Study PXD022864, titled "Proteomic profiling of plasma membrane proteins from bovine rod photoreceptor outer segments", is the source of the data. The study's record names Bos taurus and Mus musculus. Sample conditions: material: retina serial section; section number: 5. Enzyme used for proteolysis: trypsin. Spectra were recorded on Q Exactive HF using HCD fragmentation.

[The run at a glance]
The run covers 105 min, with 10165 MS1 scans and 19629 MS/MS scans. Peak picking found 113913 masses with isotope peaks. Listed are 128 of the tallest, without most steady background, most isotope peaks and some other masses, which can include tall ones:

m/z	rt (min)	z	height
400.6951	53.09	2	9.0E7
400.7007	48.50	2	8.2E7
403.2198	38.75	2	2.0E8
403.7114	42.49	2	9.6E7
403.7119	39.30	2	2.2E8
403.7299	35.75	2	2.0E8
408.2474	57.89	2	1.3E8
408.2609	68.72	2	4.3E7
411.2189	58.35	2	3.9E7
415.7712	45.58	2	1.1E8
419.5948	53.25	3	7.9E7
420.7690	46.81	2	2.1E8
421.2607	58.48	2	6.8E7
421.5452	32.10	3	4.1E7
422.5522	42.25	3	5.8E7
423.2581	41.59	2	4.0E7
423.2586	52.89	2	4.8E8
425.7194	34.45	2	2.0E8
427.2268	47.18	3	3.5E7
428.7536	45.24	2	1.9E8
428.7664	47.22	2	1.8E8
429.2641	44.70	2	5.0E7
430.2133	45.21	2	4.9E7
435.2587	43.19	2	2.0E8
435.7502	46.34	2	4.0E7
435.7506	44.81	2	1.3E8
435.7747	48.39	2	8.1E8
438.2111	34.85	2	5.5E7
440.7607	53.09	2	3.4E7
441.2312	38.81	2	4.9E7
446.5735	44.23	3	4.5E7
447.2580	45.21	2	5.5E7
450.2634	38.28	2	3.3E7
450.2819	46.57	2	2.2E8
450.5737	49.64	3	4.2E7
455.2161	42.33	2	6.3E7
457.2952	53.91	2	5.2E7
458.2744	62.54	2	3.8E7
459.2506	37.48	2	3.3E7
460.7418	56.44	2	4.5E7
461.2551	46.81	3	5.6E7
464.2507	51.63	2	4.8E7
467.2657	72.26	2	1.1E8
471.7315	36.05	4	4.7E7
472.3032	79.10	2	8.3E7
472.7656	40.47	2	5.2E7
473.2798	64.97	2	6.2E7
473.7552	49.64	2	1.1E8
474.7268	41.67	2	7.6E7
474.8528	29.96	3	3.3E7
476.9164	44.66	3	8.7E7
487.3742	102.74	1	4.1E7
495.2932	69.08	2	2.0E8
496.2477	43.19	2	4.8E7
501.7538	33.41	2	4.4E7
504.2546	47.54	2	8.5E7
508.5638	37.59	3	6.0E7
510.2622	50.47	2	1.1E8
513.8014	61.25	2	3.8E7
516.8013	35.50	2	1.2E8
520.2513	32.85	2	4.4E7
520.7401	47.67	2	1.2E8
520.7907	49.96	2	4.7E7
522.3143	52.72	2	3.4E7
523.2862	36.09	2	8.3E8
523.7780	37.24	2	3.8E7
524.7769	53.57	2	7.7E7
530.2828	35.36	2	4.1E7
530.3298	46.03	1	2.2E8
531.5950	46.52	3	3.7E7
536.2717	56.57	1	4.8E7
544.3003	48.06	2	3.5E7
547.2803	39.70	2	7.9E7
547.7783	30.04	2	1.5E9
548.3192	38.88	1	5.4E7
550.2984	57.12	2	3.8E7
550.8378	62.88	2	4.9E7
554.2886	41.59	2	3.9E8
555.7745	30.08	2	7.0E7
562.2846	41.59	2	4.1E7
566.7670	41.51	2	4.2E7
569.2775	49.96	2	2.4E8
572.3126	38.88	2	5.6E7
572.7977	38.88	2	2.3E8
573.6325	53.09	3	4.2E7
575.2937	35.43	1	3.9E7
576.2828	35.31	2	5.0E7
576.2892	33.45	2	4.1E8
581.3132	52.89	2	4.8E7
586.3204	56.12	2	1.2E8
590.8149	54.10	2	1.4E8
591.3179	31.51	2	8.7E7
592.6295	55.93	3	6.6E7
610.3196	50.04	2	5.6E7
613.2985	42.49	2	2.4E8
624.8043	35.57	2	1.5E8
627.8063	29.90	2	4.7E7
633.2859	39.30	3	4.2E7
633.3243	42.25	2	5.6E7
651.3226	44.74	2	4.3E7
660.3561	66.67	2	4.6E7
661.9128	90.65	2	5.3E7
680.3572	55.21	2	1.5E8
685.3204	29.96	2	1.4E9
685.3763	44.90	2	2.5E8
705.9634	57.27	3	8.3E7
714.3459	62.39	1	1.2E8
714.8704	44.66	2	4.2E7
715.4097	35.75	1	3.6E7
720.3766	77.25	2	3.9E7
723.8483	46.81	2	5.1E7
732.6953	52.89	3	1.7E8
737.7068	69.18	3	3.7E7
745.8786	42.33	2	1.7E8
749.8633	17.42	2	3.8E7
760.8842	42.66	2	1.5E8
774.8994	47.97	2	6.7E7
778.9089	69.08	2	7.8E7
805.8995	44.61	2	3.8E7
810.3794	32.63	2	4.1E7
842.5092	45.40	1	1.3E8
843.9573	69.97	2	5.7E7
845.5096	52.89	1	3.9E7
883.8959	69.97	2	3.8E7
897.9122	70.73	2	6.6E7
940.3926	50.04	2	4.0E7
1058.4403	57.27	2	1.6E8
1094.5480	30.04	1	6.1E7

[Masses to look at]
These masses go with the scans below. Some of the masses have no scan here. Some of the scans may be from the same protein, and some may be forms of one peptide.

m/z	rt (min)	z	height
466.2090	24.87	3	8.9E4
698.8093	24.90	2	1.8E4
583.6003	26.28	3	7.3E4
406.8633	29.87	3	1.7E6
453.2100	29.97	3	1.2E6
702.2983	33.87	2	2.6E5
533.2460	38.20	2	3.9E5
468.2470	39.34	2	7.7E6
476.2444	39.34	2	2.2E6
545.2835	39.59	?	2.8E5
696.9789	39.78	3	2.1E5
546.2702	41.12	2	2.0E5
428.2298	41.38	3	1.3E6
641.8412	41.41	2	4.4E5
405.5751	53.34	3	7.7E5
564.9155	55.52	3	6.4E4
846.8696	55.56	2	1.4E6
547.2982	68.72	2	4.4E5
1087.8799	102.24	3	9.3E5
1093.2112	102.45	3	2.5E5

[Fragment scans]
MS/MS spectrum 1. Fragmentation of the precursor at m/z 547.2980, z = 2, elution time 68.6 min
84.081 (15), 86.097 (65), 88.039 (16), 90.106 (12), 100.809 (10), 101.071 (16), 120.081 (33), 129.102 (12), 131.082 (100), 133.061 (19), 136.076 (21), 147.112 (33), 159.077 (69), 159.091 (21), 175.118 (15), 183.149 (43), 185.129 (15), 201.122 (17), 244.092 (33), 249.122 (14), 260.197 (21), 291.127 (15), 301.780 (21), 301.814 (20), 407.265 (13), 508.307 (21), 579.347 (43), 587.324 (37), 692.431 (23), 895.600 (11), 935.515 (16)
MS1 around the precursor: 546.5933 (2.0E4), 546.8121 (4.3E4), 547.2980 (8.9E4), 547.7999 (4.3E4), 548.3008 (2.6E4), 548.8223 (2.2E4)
Matched peaks:
mz,ion
147.112,y1 +K
260.197,y2 +L
407.265,y3 +F
508.307,y4 +T
579.347,y5 +A
692.431,y6 +L
935.515,y8 +DQ
159.077,b2 +SA
129.102,y1-H2O
131.082,a2
185.129,internal LA
244.092,internal DQ
249.122,internal TF
84.081,imm. K-NH3
86.097,imm. L/I
88.039,imm. D
101.071,imm. Q
120.081,imm. F
Best candidate: SADQLATFLK
Confidence in the match: 0.99
Other candidates: none found

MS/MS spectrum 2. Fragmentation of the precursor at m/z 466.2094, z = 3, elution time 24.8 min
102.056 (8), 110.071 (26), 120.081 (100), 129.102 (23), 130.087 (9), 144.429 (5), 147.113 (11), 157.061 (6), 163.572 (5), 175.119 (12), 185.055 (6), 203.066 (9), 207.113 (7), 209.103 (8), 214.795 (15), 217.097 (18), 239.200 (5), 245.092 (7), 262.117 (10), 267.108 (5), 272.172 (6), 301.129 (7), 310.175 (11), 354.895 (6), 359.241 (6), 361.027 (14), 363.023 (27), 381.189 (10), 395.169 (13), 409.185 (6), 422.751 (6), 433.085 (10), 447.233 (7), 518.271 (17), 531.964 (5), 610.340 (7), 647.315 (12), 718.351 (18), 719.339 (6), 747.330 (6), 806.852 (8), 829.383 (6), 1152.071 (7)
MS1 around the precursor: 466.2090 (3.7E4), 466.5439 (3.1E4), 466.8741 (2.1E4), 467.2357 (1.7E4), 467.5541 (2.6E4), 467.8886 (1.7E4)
Matched peaks:
mz,ion
147.113,y1 +K
310.175,y2 +Y
447.233,y3 +H
518.271,y4 +A
647.315,y5 +E
718.351,y6 +A
262.117,b2 +FN
129.102,y1-H2O
130.087,y1-NH3
829.383,y7-NH3
245.092,b2-NH3
185.055,internal SD-H2O
203.066,internal SD
209.103,internal AH
301.129,internal HY
102.056,imm. E
110.071,imm. H
120.081,imm. F
Best candidate: FNSDSQAEAHYK
Confidence in the match: 0.99
Other candidates: none found

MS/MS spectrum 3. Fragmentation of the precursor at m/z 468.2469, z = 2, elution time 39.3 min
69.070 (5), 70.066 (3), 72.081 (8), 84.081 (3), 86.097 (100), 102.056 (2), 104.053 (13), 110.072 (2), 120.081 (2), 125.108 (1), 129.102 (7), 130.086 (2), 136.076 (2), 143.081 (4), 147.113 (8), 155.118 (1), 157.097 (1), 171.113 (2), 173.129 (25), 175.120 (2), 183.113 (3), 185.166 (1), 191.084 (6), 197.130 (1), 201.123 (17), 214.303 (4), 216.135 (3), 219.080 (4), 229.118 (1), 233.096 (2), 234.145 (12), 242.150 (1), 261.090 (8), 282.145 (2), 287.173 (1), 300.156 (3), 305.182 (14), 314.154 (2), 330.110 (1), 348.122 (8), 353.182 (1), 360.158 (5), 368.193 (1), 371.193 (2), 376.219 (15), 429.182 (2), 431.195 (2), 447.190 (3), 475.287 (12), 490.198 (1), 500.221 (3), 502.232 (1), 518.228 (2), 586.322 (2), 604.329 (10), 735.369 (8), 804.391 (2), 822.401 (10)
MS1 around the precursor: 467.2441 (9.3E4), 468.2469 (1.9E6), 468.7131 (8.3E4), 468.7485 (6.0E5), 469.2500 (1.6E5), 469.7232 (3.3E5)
Matched peaks:
mz,ion
147.113,y1 +K
234.145,y2 +S
305.182,y3 +A
376.219,y4 +A
475.287,y5 +V
604.329,y6 +E
735.369,y7 +M
368.193,y7 2+
822.401,y8 +S
201.123,b2 +IS
129.102,y1-H2O
130.086,y1-NH3
216.135,y2-H2O
287.173,y3-H2O
586.322,y6-H2O
804.391,y8-H2O
183.113,b2-H2O
314.154,b3-H2O
173.129,a2
143.081,internal AA
171.113,internal VA
191.084,internal SM-CO
219.080,internal SM
229.118,internal EV
233.096,internal ME-CO
242.150,internal VAA
261.090,internal ME
282.145,internal EVA-H2O
300.156,internal EVA
330.110,internal SME-H2O
348.122,internal SME
360.158,internal MEV
371.193,internal EVAA
431.195,internal MEVA
447.190,internal SMEV
72.081,imm. V
84.081,imm. K-NH3
86.097,imm. L/I
102.056,imm. E
104.053,imm. M
Best candidate: ISMEVAASK
Confidence in the match: 0.99
Other candidates: none found

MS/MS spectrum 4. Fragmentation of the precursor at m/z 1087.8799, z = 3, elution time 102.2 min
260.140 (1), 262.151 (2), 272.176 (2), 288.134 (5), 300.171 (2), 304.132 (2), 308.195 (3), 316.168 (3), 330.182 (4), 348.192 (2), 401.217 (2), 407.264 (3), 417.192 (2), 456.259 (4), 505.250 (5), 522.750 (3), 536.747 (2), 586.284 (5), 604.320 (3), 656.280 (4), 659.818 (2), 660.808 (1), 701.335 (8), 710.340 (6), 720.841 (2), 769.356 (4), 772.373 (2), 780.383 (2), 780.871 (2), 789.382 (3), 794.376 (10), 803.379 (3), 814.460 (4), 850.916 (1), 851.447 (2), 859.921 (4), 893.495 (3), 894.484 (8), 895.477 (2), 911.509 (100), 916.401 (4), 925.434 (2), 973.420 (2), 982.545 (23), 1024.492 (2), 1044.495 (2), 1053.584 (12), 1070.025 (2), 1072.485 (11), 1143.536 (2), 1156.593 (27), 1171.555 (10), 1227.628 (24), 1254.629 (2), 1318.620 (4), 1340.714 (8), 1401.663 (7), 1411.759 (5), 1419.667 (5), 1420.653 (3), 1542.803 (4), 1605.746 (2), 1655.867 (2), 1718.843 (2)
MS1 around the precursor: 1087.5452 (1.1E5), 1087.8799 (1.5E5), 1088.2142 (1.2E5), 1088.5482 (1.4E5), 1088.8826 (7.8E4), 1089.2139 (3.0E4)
Matched peaks:
mz,ion
262.151,y2 +SR
505.250,y4 +GW
604.320,y5 +V
814.460,y7 +PL
911.509,y8 +P
456.259,y8 2+
982.545,y9 +A
1053.584,y10 +A
656.280,b6
769.356,b7 +I
893.495,y8-H2O
894.484,y8-NH3
260.140,internal TW-CO
288.134,internal TW
308.195,internal PPL
316.168,internal AIM
407.264,internal PPLV
417.192,internal WVM
Best candidate: FGENHAIMGVAFTWVMALAC[Carbamidomethyl]AAPPLVGWSR via the M+2 peak
Confidence in the match: 0.90
Other candidates: none found

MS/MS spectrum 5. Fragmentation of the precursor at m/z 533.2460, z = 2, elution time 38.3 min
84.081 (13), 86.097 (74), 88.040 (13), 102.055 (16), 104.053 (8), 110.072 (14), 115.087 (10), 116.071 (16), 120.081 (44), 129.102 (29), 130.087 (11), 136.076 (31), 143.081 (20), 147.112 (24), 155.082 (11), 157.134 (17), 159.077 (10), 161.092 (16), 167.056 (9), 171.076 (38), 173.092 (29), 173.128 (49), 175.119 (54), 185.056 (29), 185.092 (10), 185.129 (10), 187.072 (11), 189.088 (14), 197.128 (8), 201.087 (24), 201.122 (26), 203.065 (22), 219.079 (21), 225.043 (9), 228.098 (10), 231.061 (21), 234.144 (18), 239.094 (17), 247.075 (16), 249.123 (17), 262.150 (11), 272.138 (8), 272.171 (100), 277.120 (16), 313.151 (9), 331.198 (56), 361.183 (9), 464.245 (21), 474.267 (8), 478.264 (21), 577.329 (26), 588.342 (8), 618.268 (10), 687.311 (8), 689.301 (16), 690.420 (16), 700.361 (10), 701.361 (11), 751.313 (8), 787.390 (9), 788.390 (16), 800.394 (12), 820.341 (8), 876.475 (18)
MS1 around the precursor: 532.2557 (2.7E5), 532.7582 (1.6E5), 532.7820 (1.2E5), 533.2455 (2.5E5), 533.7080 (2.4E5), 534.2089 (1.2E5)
Matched peaks:
mz,ion
147.112,y1 +K
234.144,y2 +S
331.198,y3 +P
478.264,y4 +F
577.329,y5 +V
231.061,b2 +DD
129.102,y1-H2O
130.087,y1-NH3
88.040,a1
203.065,a2
84.081,imm. K-NH3
120.081,imm. F
Best candidate: DDGNSVFPSK
Confidence in the match: 0.99
Other candidates: none found

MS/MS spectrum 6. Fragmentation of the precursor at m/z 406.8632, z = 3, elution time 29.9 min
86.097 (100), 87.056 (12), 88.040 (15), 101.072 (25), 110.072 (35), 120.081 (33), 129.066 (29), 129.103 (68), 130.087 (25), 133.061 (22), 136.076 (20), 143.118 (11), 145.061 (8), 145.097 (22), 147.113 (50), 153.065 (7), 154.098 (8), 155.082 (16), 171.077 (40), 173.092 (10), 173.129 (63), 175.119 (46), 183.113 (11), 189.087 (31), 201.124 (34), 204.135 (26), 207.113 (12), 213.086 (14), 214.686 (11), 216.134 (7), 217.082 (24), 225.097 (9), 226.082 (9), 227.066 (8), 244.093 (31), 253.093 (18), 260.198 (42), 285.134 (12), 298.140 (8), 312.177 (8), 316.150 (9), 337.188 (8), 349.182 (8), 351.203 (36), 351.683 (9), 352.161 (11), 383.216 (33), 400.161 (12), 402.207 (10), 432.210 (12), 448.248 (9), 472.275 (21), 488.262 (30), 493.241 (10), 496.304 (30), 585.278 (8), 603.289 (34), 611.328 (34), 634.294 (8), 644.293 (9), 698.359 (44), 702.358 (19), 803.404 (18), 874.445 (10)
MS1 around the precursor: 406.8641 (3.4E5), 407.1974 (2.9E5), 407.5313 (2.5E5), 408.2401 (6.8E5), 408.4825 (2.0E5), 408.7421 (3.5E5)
Matched peaks:
mz,ion
147.113,y1 +K
204.135,y2 +G
351.203,y3 +F
488.262,y4 +H
603.289,y5 +D
702.358,y6 +V
351.683,y6 2+
803.404,y7 +T
402.207,y7 2+
874.445,y8 +A
217.082,b2 +TD
129.103,y1-H2O
130.087,y1-NH3
585.278,y5-H2O
493.241,y9-NH3 2+
189.087,a2
298.140,internal TVD-H2O
316.150,internal TVD
352.161,internal VDH
400.161,internal DHF
88.040,imm. D
101.072,imm. Q
110.072,imm. H
120.081,imm. F
Best candidate: TDQATVDHFGK
Confidence in the match: 0.99
Other candidates: none found

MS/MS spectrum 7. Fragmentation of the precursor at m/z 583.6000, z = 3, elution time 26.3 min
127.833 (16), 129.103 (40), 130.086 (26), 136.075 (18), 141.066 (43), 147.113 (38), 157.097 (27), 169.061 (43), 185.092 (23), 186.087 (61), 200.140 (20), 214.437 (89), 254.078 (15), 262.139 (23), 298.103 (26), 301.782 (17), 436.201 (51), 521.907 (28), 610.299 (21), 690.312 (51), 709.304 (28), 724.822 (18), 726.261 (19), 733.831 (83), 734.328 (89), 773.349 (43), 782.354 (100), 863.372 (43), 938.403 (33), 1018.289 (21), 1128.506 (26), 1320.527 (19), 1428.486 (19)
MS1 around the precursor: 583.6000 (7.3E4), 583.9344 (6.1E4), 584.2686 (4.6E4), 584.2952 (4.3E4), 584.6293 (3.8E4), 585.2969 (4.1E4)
Matched peaks:
mz,ion
147.113,y1 +K
262.139,y2 +D
436.201,y4 +SS
709.304,y7 +TGD
863.372,y9 +PG
610.299,y12 2+ +SIR
690.312,y13 2+ +C[Carbamidomethyl]
733.831,y14 2+ +S
782.354,y15 2+ +P
521.907,y15 3+
186.087,b2 +AN
129.103,y1-H2O
130.086,y1-NH3
724.822,y14-H2O 2+
773.349,y15-H2O 2+
169.061,b2-NH3
157.097,internal PS-CO
185.092,internal PS
734.328,y14 2+ isotope
Best candidate: ANPSC[Carbamidomethyl]SIRPGTGDSSDK
Confidence in the match: 0.99
Other candidates: none found

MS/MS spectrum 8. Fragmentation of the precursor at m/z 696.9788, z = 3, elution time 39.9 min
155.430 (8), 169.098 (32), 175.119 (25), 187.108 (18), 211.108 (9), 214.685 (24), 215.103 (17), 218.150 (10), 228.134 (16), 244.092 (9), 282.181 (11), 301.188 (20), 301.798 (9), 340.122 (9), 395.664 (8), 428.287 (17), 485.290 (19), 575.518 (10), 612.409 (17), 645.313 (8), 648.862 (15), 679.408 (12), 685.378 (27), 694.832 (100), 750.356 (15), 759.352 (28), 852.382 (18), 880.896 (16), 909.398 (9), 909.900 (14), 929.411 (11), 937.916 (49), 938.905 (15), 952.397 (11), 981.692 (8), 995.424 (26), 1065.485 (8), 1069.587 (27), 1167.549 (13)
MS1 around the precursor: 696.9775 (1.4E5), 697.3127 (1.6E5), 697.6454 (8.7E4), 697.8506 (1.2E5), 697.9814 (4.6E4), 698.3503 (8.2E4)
Matched peaks:
mz,ion
175.119,y1 +R
485.290,y4 +GPR
685.378,y6 +AE
694.832,y13 2+
759.352,y14 2+ +E
852.382,y16 2+ +GE
880.896,y17 2+ +G
909.398,y18 2+ +G
937.916,y19 2+ +G
995.424,y20 2+ +D
215.103,b2 +VD
750.356,y14-H2O 2+
929.411,y19-NH3 2+
187.108,a2
169.098,internal PA
244.092,internal GGE
909.900,y18 2+ isotope
Best candidate: VDGGGGEEPAGSFEDAEGPRR
Confidence in the match: 0.99
Other candidates: none found

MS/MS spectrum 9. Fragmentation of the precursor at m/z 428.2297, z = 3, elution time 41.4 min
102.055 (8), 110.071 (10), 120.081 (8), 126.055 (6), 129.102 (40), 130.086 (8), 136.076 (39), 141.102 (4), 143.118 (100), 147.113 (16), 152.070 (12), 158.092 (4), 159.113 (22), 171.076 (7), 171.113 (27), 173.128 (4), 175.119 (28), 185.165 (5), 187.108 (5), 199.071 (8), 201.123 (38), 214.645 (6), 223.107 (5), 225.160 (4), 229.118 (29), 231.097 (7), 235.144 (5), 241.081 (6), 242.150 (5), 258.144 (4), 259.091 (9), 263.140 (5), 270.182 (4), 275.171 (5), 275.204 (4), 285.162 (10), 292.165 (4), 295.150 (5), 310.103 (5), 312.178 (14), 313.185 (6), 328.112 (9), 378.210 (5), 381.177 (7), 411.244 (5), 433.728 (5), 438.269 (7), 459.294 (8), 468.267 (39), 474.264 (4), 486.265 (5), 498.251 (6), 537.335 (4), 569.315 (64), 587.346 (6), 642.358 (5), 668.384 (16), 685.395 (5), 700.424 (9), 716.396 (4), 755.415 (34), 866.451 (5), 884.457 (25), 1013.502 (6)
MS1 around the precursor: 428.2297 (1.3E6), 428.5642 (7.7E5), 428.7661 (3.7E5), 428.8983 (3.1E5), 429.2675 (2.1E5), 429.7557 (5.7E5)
Matched peaks:
mz,ion
175.119,y1 +R
312.178,y2 +H
411.244,y3 +V
468.267,y4 +G
569.315,y5 +T
285.162,y5 2+
668.384,y6 +V
755.415,y7 +S
378.210,y7 2+
884.457,y8 +E
1013.502,y9 +E
171.113,b2 +GI
270.182,b3 +V
158.092,y1-NH3
295.150,y2-NH3
866.451,y8-H2O
433.728,y8-H2O 2+
498.251,y9-H2O 2+
143.118,a2
159.113,internal SV-CO
173.128,internal VT-CO
187.108,internal SV
201.123,internal VT
229.118,internal VE
231.097,internal EE-CO
241.081,internal EE-H2O
258.144,internal VTG
259.091,internal EE
102.055,imm. E
110.071,imm. H
Best candidate: GIVEESVTGVHR
Confidence in the match: 0.99
Other candidates: none found

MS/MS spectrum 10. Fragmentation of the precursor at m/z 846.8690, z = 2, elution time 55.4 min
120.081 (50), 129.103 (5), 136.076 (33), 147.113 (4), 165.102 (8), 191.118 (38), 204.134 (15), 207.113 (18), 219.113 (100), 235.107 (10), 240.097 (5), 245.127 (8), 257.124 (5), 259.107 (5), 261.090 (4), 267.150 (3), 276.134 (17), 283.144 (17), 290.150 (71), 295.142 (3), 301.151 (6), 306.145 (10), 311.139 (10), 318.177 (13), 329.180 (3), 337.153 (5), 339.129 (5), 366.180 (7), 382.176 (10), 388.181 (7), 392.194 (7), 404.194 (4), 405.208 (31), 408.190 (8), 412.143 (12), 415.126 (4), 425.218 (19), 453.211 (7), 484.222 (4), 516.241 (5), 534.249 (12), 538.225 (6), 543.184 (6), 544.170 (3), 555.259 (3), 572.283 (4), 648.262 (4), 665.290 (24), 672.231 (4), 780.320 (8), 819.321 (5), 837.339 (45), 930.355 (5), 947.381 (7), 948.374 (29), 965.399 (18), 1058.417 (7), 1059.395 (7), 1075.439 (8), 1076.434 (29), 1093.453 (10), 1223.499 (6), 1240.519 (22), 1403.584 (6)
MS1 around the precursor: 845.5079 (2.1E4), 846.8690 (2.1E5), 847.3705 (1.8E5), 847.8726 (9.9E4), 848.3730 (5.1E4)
Matched peaks:
mz,ion
147.113,y1 +K
204.134,y2 +G
318.177,y3 +N
405.208,y4 +S
534.249,y5 +E
665.290,y6 +M
780.320,y7 +D
837.339,y8 +G
965.399,y9 +Q
1093.453,y10 +Q
1240.519,y11 +F
1403.584,y12 +Y
219.113,b2 +FA
290.150,b3 +A
453.211,b4 +Y
129.103,y1-H2O
301.151,y3-NH3
388.181,y4-NH3
516.241,y5-H2O
648.262,y6-NH3
819.321,y8-H2O
947.381,y9-H2O
948.374,y9-NH3
1075.439,y10-H2O
1076.434,y10-NH3
538.225,y10-H2O 2+
1223.499,y11-NH3
191.118,a2
425.218,a4
207.113,internal AY-CO
235.107,internal AY
257.124,internal QQ
261.090,internal ME
276.134,internal FQ
283.144,internal YF-CO
306.145,internal AAY
311.139,internal YF
382.176,internal AYF
404.194,internal FQQ
120.081,imm. F
136.076,imm. Y
Best candidate: FAAYFQQGDMESNGK
Confidence in the match: 0.99
Other candidates: none found

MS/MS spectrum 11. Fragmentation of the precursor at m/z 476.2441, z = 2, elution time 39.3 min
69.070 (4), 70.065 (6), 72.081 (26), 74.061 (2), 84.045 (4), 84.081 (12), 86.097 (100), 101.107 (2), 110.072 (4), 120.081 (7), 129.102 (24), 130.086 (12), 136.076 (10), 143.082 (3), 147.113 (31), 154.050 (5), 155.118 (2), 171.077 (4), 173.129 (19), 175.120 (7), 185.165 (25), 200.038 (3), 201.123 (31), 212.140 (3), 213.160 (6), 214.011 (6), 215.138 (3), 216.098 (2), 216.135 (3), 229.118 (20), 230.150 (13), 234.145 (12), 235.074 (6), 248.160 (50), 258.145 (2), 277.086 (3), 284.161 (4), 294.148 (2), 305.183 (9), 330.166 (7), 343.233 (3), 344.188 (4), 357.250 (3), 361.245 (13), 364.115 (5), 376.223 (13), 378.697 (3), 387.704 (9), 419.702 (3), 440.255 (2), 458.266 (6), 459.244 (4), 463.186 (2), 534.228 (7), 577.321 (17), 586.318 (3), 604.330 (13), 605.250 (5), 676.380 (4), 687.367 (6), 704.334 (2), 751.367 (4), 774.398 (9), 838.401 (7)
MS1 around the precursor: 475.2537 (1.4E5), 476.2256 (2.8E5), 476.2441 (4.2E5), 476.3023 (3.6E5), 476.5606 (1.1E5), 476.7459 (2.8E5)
Relative to scan 3, this peptide measures about 15.99 Da heavier. Shared peaks include that scan's b2, y1, y2, y3, y4 and y6. Shifted by that mass: scan 3's y7 to 751.367, y8 to 838.401.
Matched peaks:
mz,ion
147.113,y1 +K
234.145,y2 +S
305.183,y3 +A
376.223,y4 +A
604.330,y6 +EV
751.367,y7 +M[Oxidation]
838.401,y8 +S
419.702,y8 2+
201.123,b2 +IS
129.102,y1-H2O
130.086,y1-NH3
216.135,y2-H2O
458.266,y5-NH3
586.318,y6-H2O
687.367,y7-CH4SO
774.398,y8-CH4SO
387.704,y8-CH4SO 2+
284.161,b3-CH4SO
173.129,a2
143.082,internal AA
229.118,internal EV
235.074,internal SM[Oxidation]
277.086,internal M[Oxidation]E
364.115,internal SM[Oxidation]E
463.186,internal SM[Oxidation]EV
72.081,imm. V
84.045,imm. E-H2O
84.081,imm. K-NH3
86.097,imm. L/I
101.107,imm. K
Best candidate: ISM[Oxidation]EVAASK
Confidence in the match: 0.99
Other candidates: none found

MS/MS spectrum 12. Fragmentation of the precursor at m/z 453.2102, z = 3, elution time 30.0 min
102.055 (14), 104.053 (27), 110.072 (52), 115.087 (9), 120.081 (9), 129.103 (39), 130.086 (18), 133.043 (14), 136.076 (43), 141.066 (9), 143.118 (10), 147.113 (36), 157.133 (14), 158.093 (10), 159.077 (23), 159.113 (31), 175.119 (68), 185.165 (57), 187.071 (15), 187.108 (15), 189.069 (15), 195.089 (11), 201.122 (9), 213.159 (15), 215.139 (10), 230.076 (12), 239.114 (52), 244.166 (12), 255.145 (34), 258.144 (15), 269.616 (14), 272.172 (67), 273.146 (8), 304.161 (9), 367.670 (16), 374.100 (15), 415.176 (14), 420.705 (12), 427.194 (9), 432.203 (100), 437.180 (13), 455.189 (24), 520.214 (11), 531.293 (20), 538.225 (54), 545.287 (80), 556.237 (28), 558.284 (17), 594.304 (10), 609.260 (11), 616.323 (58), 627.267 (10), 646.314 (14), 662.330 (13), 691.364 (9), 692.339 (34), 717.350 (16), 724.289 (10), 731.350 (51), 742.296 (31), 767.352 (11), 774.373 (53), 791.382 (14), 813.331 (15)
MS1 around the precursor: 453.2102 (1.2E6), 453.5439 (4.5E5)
Matched peaks:
mz,ion
175.119,y1 +R
272.172,y2 +P
432.203,y3 +C[Carbamidomethyl]
545.287,y4 +L
273.146,y4 2+
616.323,y5 +A
731.350,y6 +D
239.114,b2 +HT
455.189,b4 +SE
556.237,b5 +T
742.296,b7 +AD
813.331,b8 +A
158.093,y1-NH3
255.145,y2-NH3
415.176,y3-NH3
437.180,b4-H2O
538.225,b5-H2O
269.616,b5-H2O 2+
609.260,b6-H2O
724.289,b7-H2O
427.194,a4
159.077,internal AD-CO
187.071,internal AD
102.055,imm. E
110.072,imm. H
133.043,imm. C(cam)
Best candidate: HTSETADALC[Carbamidomethyl]PR
Confidence in the match: 0.99
Other candidates: none found

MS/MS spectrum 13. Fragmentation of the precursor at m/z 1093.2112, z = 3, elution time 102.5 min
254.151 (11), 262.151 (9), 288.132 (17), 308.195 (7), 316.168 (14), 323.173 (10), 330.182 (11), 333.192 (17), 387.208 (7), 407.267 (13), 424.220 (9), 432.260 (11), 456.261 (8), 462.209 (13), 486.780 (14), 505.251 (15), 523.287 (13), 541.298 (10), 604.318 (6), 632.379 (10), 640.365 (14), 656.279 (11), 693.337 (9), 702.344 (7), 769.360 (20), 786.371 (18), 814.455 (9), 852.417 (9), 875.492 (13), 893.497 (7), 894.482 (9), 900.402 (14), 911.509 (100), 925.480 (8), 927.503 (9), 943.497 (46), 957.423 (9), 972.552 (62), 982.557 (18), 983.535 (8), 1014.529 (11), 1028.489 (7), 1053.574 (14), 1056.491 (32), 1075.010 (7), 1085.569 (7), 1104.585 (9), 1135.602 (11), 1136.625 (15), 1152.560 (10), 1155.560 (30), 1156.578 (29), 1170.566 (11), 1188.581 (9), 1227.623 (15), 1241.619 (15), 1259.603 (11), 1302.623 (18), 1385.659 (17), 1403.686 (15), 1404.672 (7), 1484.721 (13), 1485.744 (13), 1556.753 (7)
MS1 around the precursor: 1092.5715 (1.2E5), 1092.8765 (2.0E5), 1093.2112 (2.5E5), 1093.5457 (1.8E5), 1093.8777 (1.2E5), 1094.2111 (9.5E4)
Matched peaks:
mz,ion
262.151,y2 +SR
505.251,y4 +GW
604.318,y5 +V
814.455,y7 +PL
911.509,y8 +P
456.261,y8 2+
1053.574,y10 +AA
656.279,b6
769.360,b7 +I
900.402,b8 +M
957.423,b9 +G
1056.491,b10 +V
893.497,y8-H2O
894.482,y8-NH3
308.195,internal PPL
316.168,internal AIM
407.267,internal PPLV
Best candidate: FGENHAIMGVAFTWVM[Oxidation]ALAC[Carbamidomethyl]AAPPLVGWSR via the M+2 peak
Confidence in the match: 0.80
Other candidates: FGENHAIMGVAFTW[Oxidation]VMALAC[Carbamidomethyl]AAPPLVGWSR via the M+2 peak, probability 0.10

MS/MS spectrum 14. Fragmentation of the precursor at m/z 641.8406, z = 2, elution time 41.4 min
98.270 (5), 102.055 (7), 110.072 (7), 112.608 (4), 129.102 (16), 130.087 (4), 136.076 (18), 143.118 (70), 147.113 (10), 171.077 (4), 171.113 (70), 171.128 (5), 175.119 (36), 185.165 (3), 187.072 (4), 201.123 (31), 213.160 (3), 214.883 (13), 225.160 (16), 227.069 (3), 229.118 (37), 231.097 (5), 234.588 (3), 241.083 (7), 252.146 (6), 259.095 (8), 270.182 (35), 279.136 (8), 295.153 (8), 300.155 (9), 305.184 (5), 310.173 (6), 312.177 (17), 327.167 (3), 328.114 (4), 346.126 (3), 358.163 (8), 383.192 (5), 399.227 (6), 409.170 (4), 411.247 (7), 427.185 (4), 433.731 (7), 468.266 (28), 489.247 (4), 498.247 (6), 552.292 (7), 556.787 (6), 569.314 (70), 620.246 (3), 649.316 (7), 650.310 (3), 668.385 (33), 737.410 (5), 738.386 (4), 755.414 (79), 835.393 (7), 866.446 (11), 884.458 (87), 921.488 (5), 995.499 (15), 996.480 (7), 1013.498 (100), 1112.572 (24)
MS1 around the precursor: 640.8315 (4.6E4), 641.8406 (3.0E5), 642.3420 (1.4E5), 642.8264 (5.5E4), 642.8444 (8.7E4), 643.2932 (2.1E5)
The same neutral mass as scan 9, at another charge and at about the same time. Shared peaks include scan 9's y2, y3, y4, y5, y6, y7, y8 and y9.
Matched peaks:
mz,ion
175.119,y1 +R
312.177,y2 +H
411.247,y3 +V
468.266,y4 +G
569.314,y5 +T
668.385,y6 +V
755.414,y7 +S
884.458,y8 +E
1013.498,y9 +E
1112.572,y10 +V
556.787,y10 2+
171.113,b2 +GI
270.182,b3 +V
399.227,b4 +E
295.153,y2-NH3
552.292,y5-NH3
737.410,y7-H2O
738.386,y7-NH3
866.446,y8-H2O
433.731,y8-H2O 2+
995.499,y9-H2O
996.480,y9-NH3
498.247,y9-H2O 2+
143.118,a2
185.165,internal IV-CO
201.123,internal VT
213.160,internal IV
229.118,internal VE
328.114,internal EES-H2O
346.126,internal EES
358.163,internal VEE
102.055,imm. E
110.072,imm. H
Best candidate: GIVEESVTGVHR
Confidence in the match: 0.99
Other candidates: none found

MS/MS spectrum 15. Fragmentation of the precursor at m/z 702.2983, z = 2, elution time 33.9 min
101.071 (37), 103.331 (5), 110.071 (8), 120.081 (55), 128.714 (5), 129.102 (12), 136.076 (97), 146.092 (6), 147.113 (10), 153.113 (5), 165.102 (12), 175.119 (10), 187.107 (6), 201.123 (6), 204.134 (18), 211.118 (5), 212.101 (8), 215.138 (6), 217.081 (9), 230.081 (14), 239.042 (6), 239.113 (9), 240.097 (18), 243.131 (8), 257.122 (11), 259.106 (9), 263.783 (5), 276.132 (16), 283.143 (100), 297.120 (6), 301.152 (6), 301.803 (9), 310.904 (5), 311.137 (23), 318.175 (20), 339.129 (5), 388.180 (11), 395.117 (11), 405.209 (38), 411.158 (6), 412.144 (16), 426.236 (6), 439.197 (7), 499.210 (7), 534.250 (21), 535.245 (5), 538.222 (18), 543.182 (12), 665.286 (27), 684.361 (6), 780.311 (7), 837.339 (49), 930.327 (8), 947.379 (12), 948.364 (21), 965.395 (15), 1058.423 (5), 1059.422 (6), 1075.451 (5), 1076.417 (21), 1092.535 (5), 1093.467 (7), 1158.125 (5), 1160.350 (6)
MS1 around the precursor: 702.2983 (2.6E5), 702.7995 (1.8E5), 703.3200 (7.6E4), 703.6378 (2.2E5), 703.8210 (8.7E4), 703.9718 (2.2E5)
Relative to scan 10, the neutral mass is about 289.14 Da lighter. Shared peaks include that scan's y3, y4, y5, y6, y7, y8, y9 and y10.
Matched peaks:
mz,ion
147.113,y1 +K
204.134,y2 +G
318.175,y3 +N
405.209,y4 +S
534.250,y5 +E
665.286,y6 +M
780.311,y7 +D
837.339,y8 +G
965.395,y9 +Q
1093.467,y10 +Q
311.137,b2 +YF
439.197,b3 +Q
129.102,y1-H2O
187.107,y2-NH3
301.152,y3-NH3
388.180,y4-NH3
947.379,y9-H2O
948.364,y9-NH3
1075.451,y10-H2O
1076.417,y10-NH3
538.222,y10-H2O 2+
283.143,a2
217.081,internal ES
257.122,internal QQ
276.132,internal FQ
101.071,imm. Q
120.081,imm. F
136.076,imm. Y
Best candidate: YFQQGDMESNGK
Confidence in the match: 0.99
Other candidates: none found

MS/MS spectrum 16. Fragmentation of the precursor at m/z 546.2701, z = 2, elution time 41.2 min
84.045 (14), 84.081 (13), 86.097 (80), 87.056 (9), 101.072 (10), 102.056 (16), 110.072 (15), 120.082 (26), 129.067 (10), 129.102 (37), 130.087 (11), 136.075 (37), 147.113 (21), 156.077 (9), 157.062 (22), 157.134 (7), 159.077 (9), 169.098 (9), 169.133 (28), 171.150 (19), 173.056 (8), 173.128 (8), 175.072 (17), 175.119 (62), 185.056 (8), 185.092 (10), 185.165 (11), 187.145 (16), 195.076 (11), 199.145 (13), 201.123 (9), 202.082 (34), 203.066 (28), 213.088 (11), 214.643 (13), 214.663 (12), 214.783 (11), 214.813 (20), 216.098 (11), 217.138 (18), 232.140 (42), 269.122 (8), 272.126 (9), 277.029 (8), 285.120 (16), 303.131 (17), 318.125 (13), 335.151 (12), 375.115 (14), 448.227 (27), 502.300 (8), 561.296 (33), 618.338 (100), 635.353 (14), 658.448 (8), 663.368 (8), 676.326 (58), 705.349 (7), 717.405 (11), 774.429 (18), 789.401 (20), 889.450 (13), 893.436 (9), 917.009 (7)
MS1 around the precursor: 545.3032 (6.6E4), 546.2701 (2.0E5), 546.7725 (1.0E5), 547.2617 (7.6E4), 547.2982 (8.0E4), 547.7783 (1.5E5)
Matched peaks:
mz,ion
175.119,y1 +R
232.140,y2 +G
561.296,y5 +ITD
676.326,y6 +D
202.082,b2 +SN
303.131,b3 +T
185.056,b2-NH3
285.120,b3-H2O
86.097,imm. L/I
87.056,imm. N
Best candidate: SNTLDITDGR
Confidence in the match: 0.99
Other candidates: none found
Probably co-isolated: SDDGVAVIC[Carbamidomethyl]R (2+), giving b2 203.066, y2 335.151, b4 375.115, y5 618.338, y6 717.405, y7 774.429, y8 889.450

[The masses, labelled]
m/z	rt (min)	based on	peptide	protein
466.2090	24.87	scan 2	FNSDSQAEAHYK	Znf385b
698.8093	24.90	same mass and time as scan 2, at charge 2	FNSDSQAEAHYK	Znf385b
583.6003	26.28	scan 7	ANPSC[Carbamidomethyl]SIRPGTGDSSDK	Znf385b
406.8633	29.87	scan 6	TDQATVDHFGK	Agpat3
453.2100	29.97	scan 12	HTSETADALC[Carbamidomethyl]PR	Iars2
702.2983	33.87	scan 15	YFQQGDMESNGK	Gpi
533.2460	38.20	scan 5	DDGNSVFPSK	Hcn1
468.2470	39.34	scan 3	ISMEVAASK	Agpat3
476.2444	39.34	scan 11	ISM[Oxidation]EVAASK	Agpat3
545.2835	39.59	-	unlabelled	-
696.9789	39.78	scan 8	VDGGGGEEPAGSFEDAEGPRR	Hcn1
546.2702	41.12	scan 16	SNTLDITDGR	Fryl
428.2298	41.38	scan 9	GIVEESVTGVHR	Ahcyl1 (or a close relative)
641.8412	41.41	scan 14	GIVEESVTGVHR	Ahcyl1 (or a close relative)
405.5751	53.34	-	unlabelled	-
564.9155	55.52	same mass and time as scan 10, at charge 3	FAAYFQQGDMESNGK	Gpi
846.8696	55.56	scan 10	FAAYFQQGDMESNGK	Gpi
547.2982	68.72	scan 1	SADQLATFLK	Fryl
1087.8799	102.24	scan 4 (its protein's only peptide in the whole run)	FGENHAIMGVAFTWVMALAC[Carbamidomethyl]AAPPLVGWSR via the M+2 peak	RHO (rests on one peptide)
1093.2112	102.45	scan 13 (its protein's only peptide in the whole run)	FGENHAIMGVAFTWVM[Oxidation]ALAC[Carbamidomethyl]AAPPLVGWSR via the M+2 peak (site uncertain)	RHO (rests on one peptide)

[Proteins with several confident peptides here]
- Scans 1 and 16: 2 peptides of FRY like transcription coactivator (Fryl, F8VQ05). These scans cover residues 1781-1790 and 1958-1967 of its 3007 residues.
- Scans 2 and 7: 2 peptides of Zinc finger protein 385B (Znf385b, Q8BXJ8). These scans cover residues 178-189 and 218-234 of its 482 residues.
- Scans 3, 6 and 11: 2 peptides of 1-acyl-sn-glycerol-3-phosphate acyltransferase gamma (Agpat3, Q9D517). These scans cover residues 77-87 and 187-195 of its 376 residues.
- Scans 5 and 8: 2 peptides of Potassium/sodium hyperpolarization-activated cyclic nucleotide-gated channel 1 (Hcn1, O88704). These scans cover residues 15-24 and 58-78 of its 910 residues.
- Scans 10 and 15: 2 peptides of Glucose-6-phosphate isomerase (Gpi, P06745). These scans cover residues 348-362 of its 558 residues.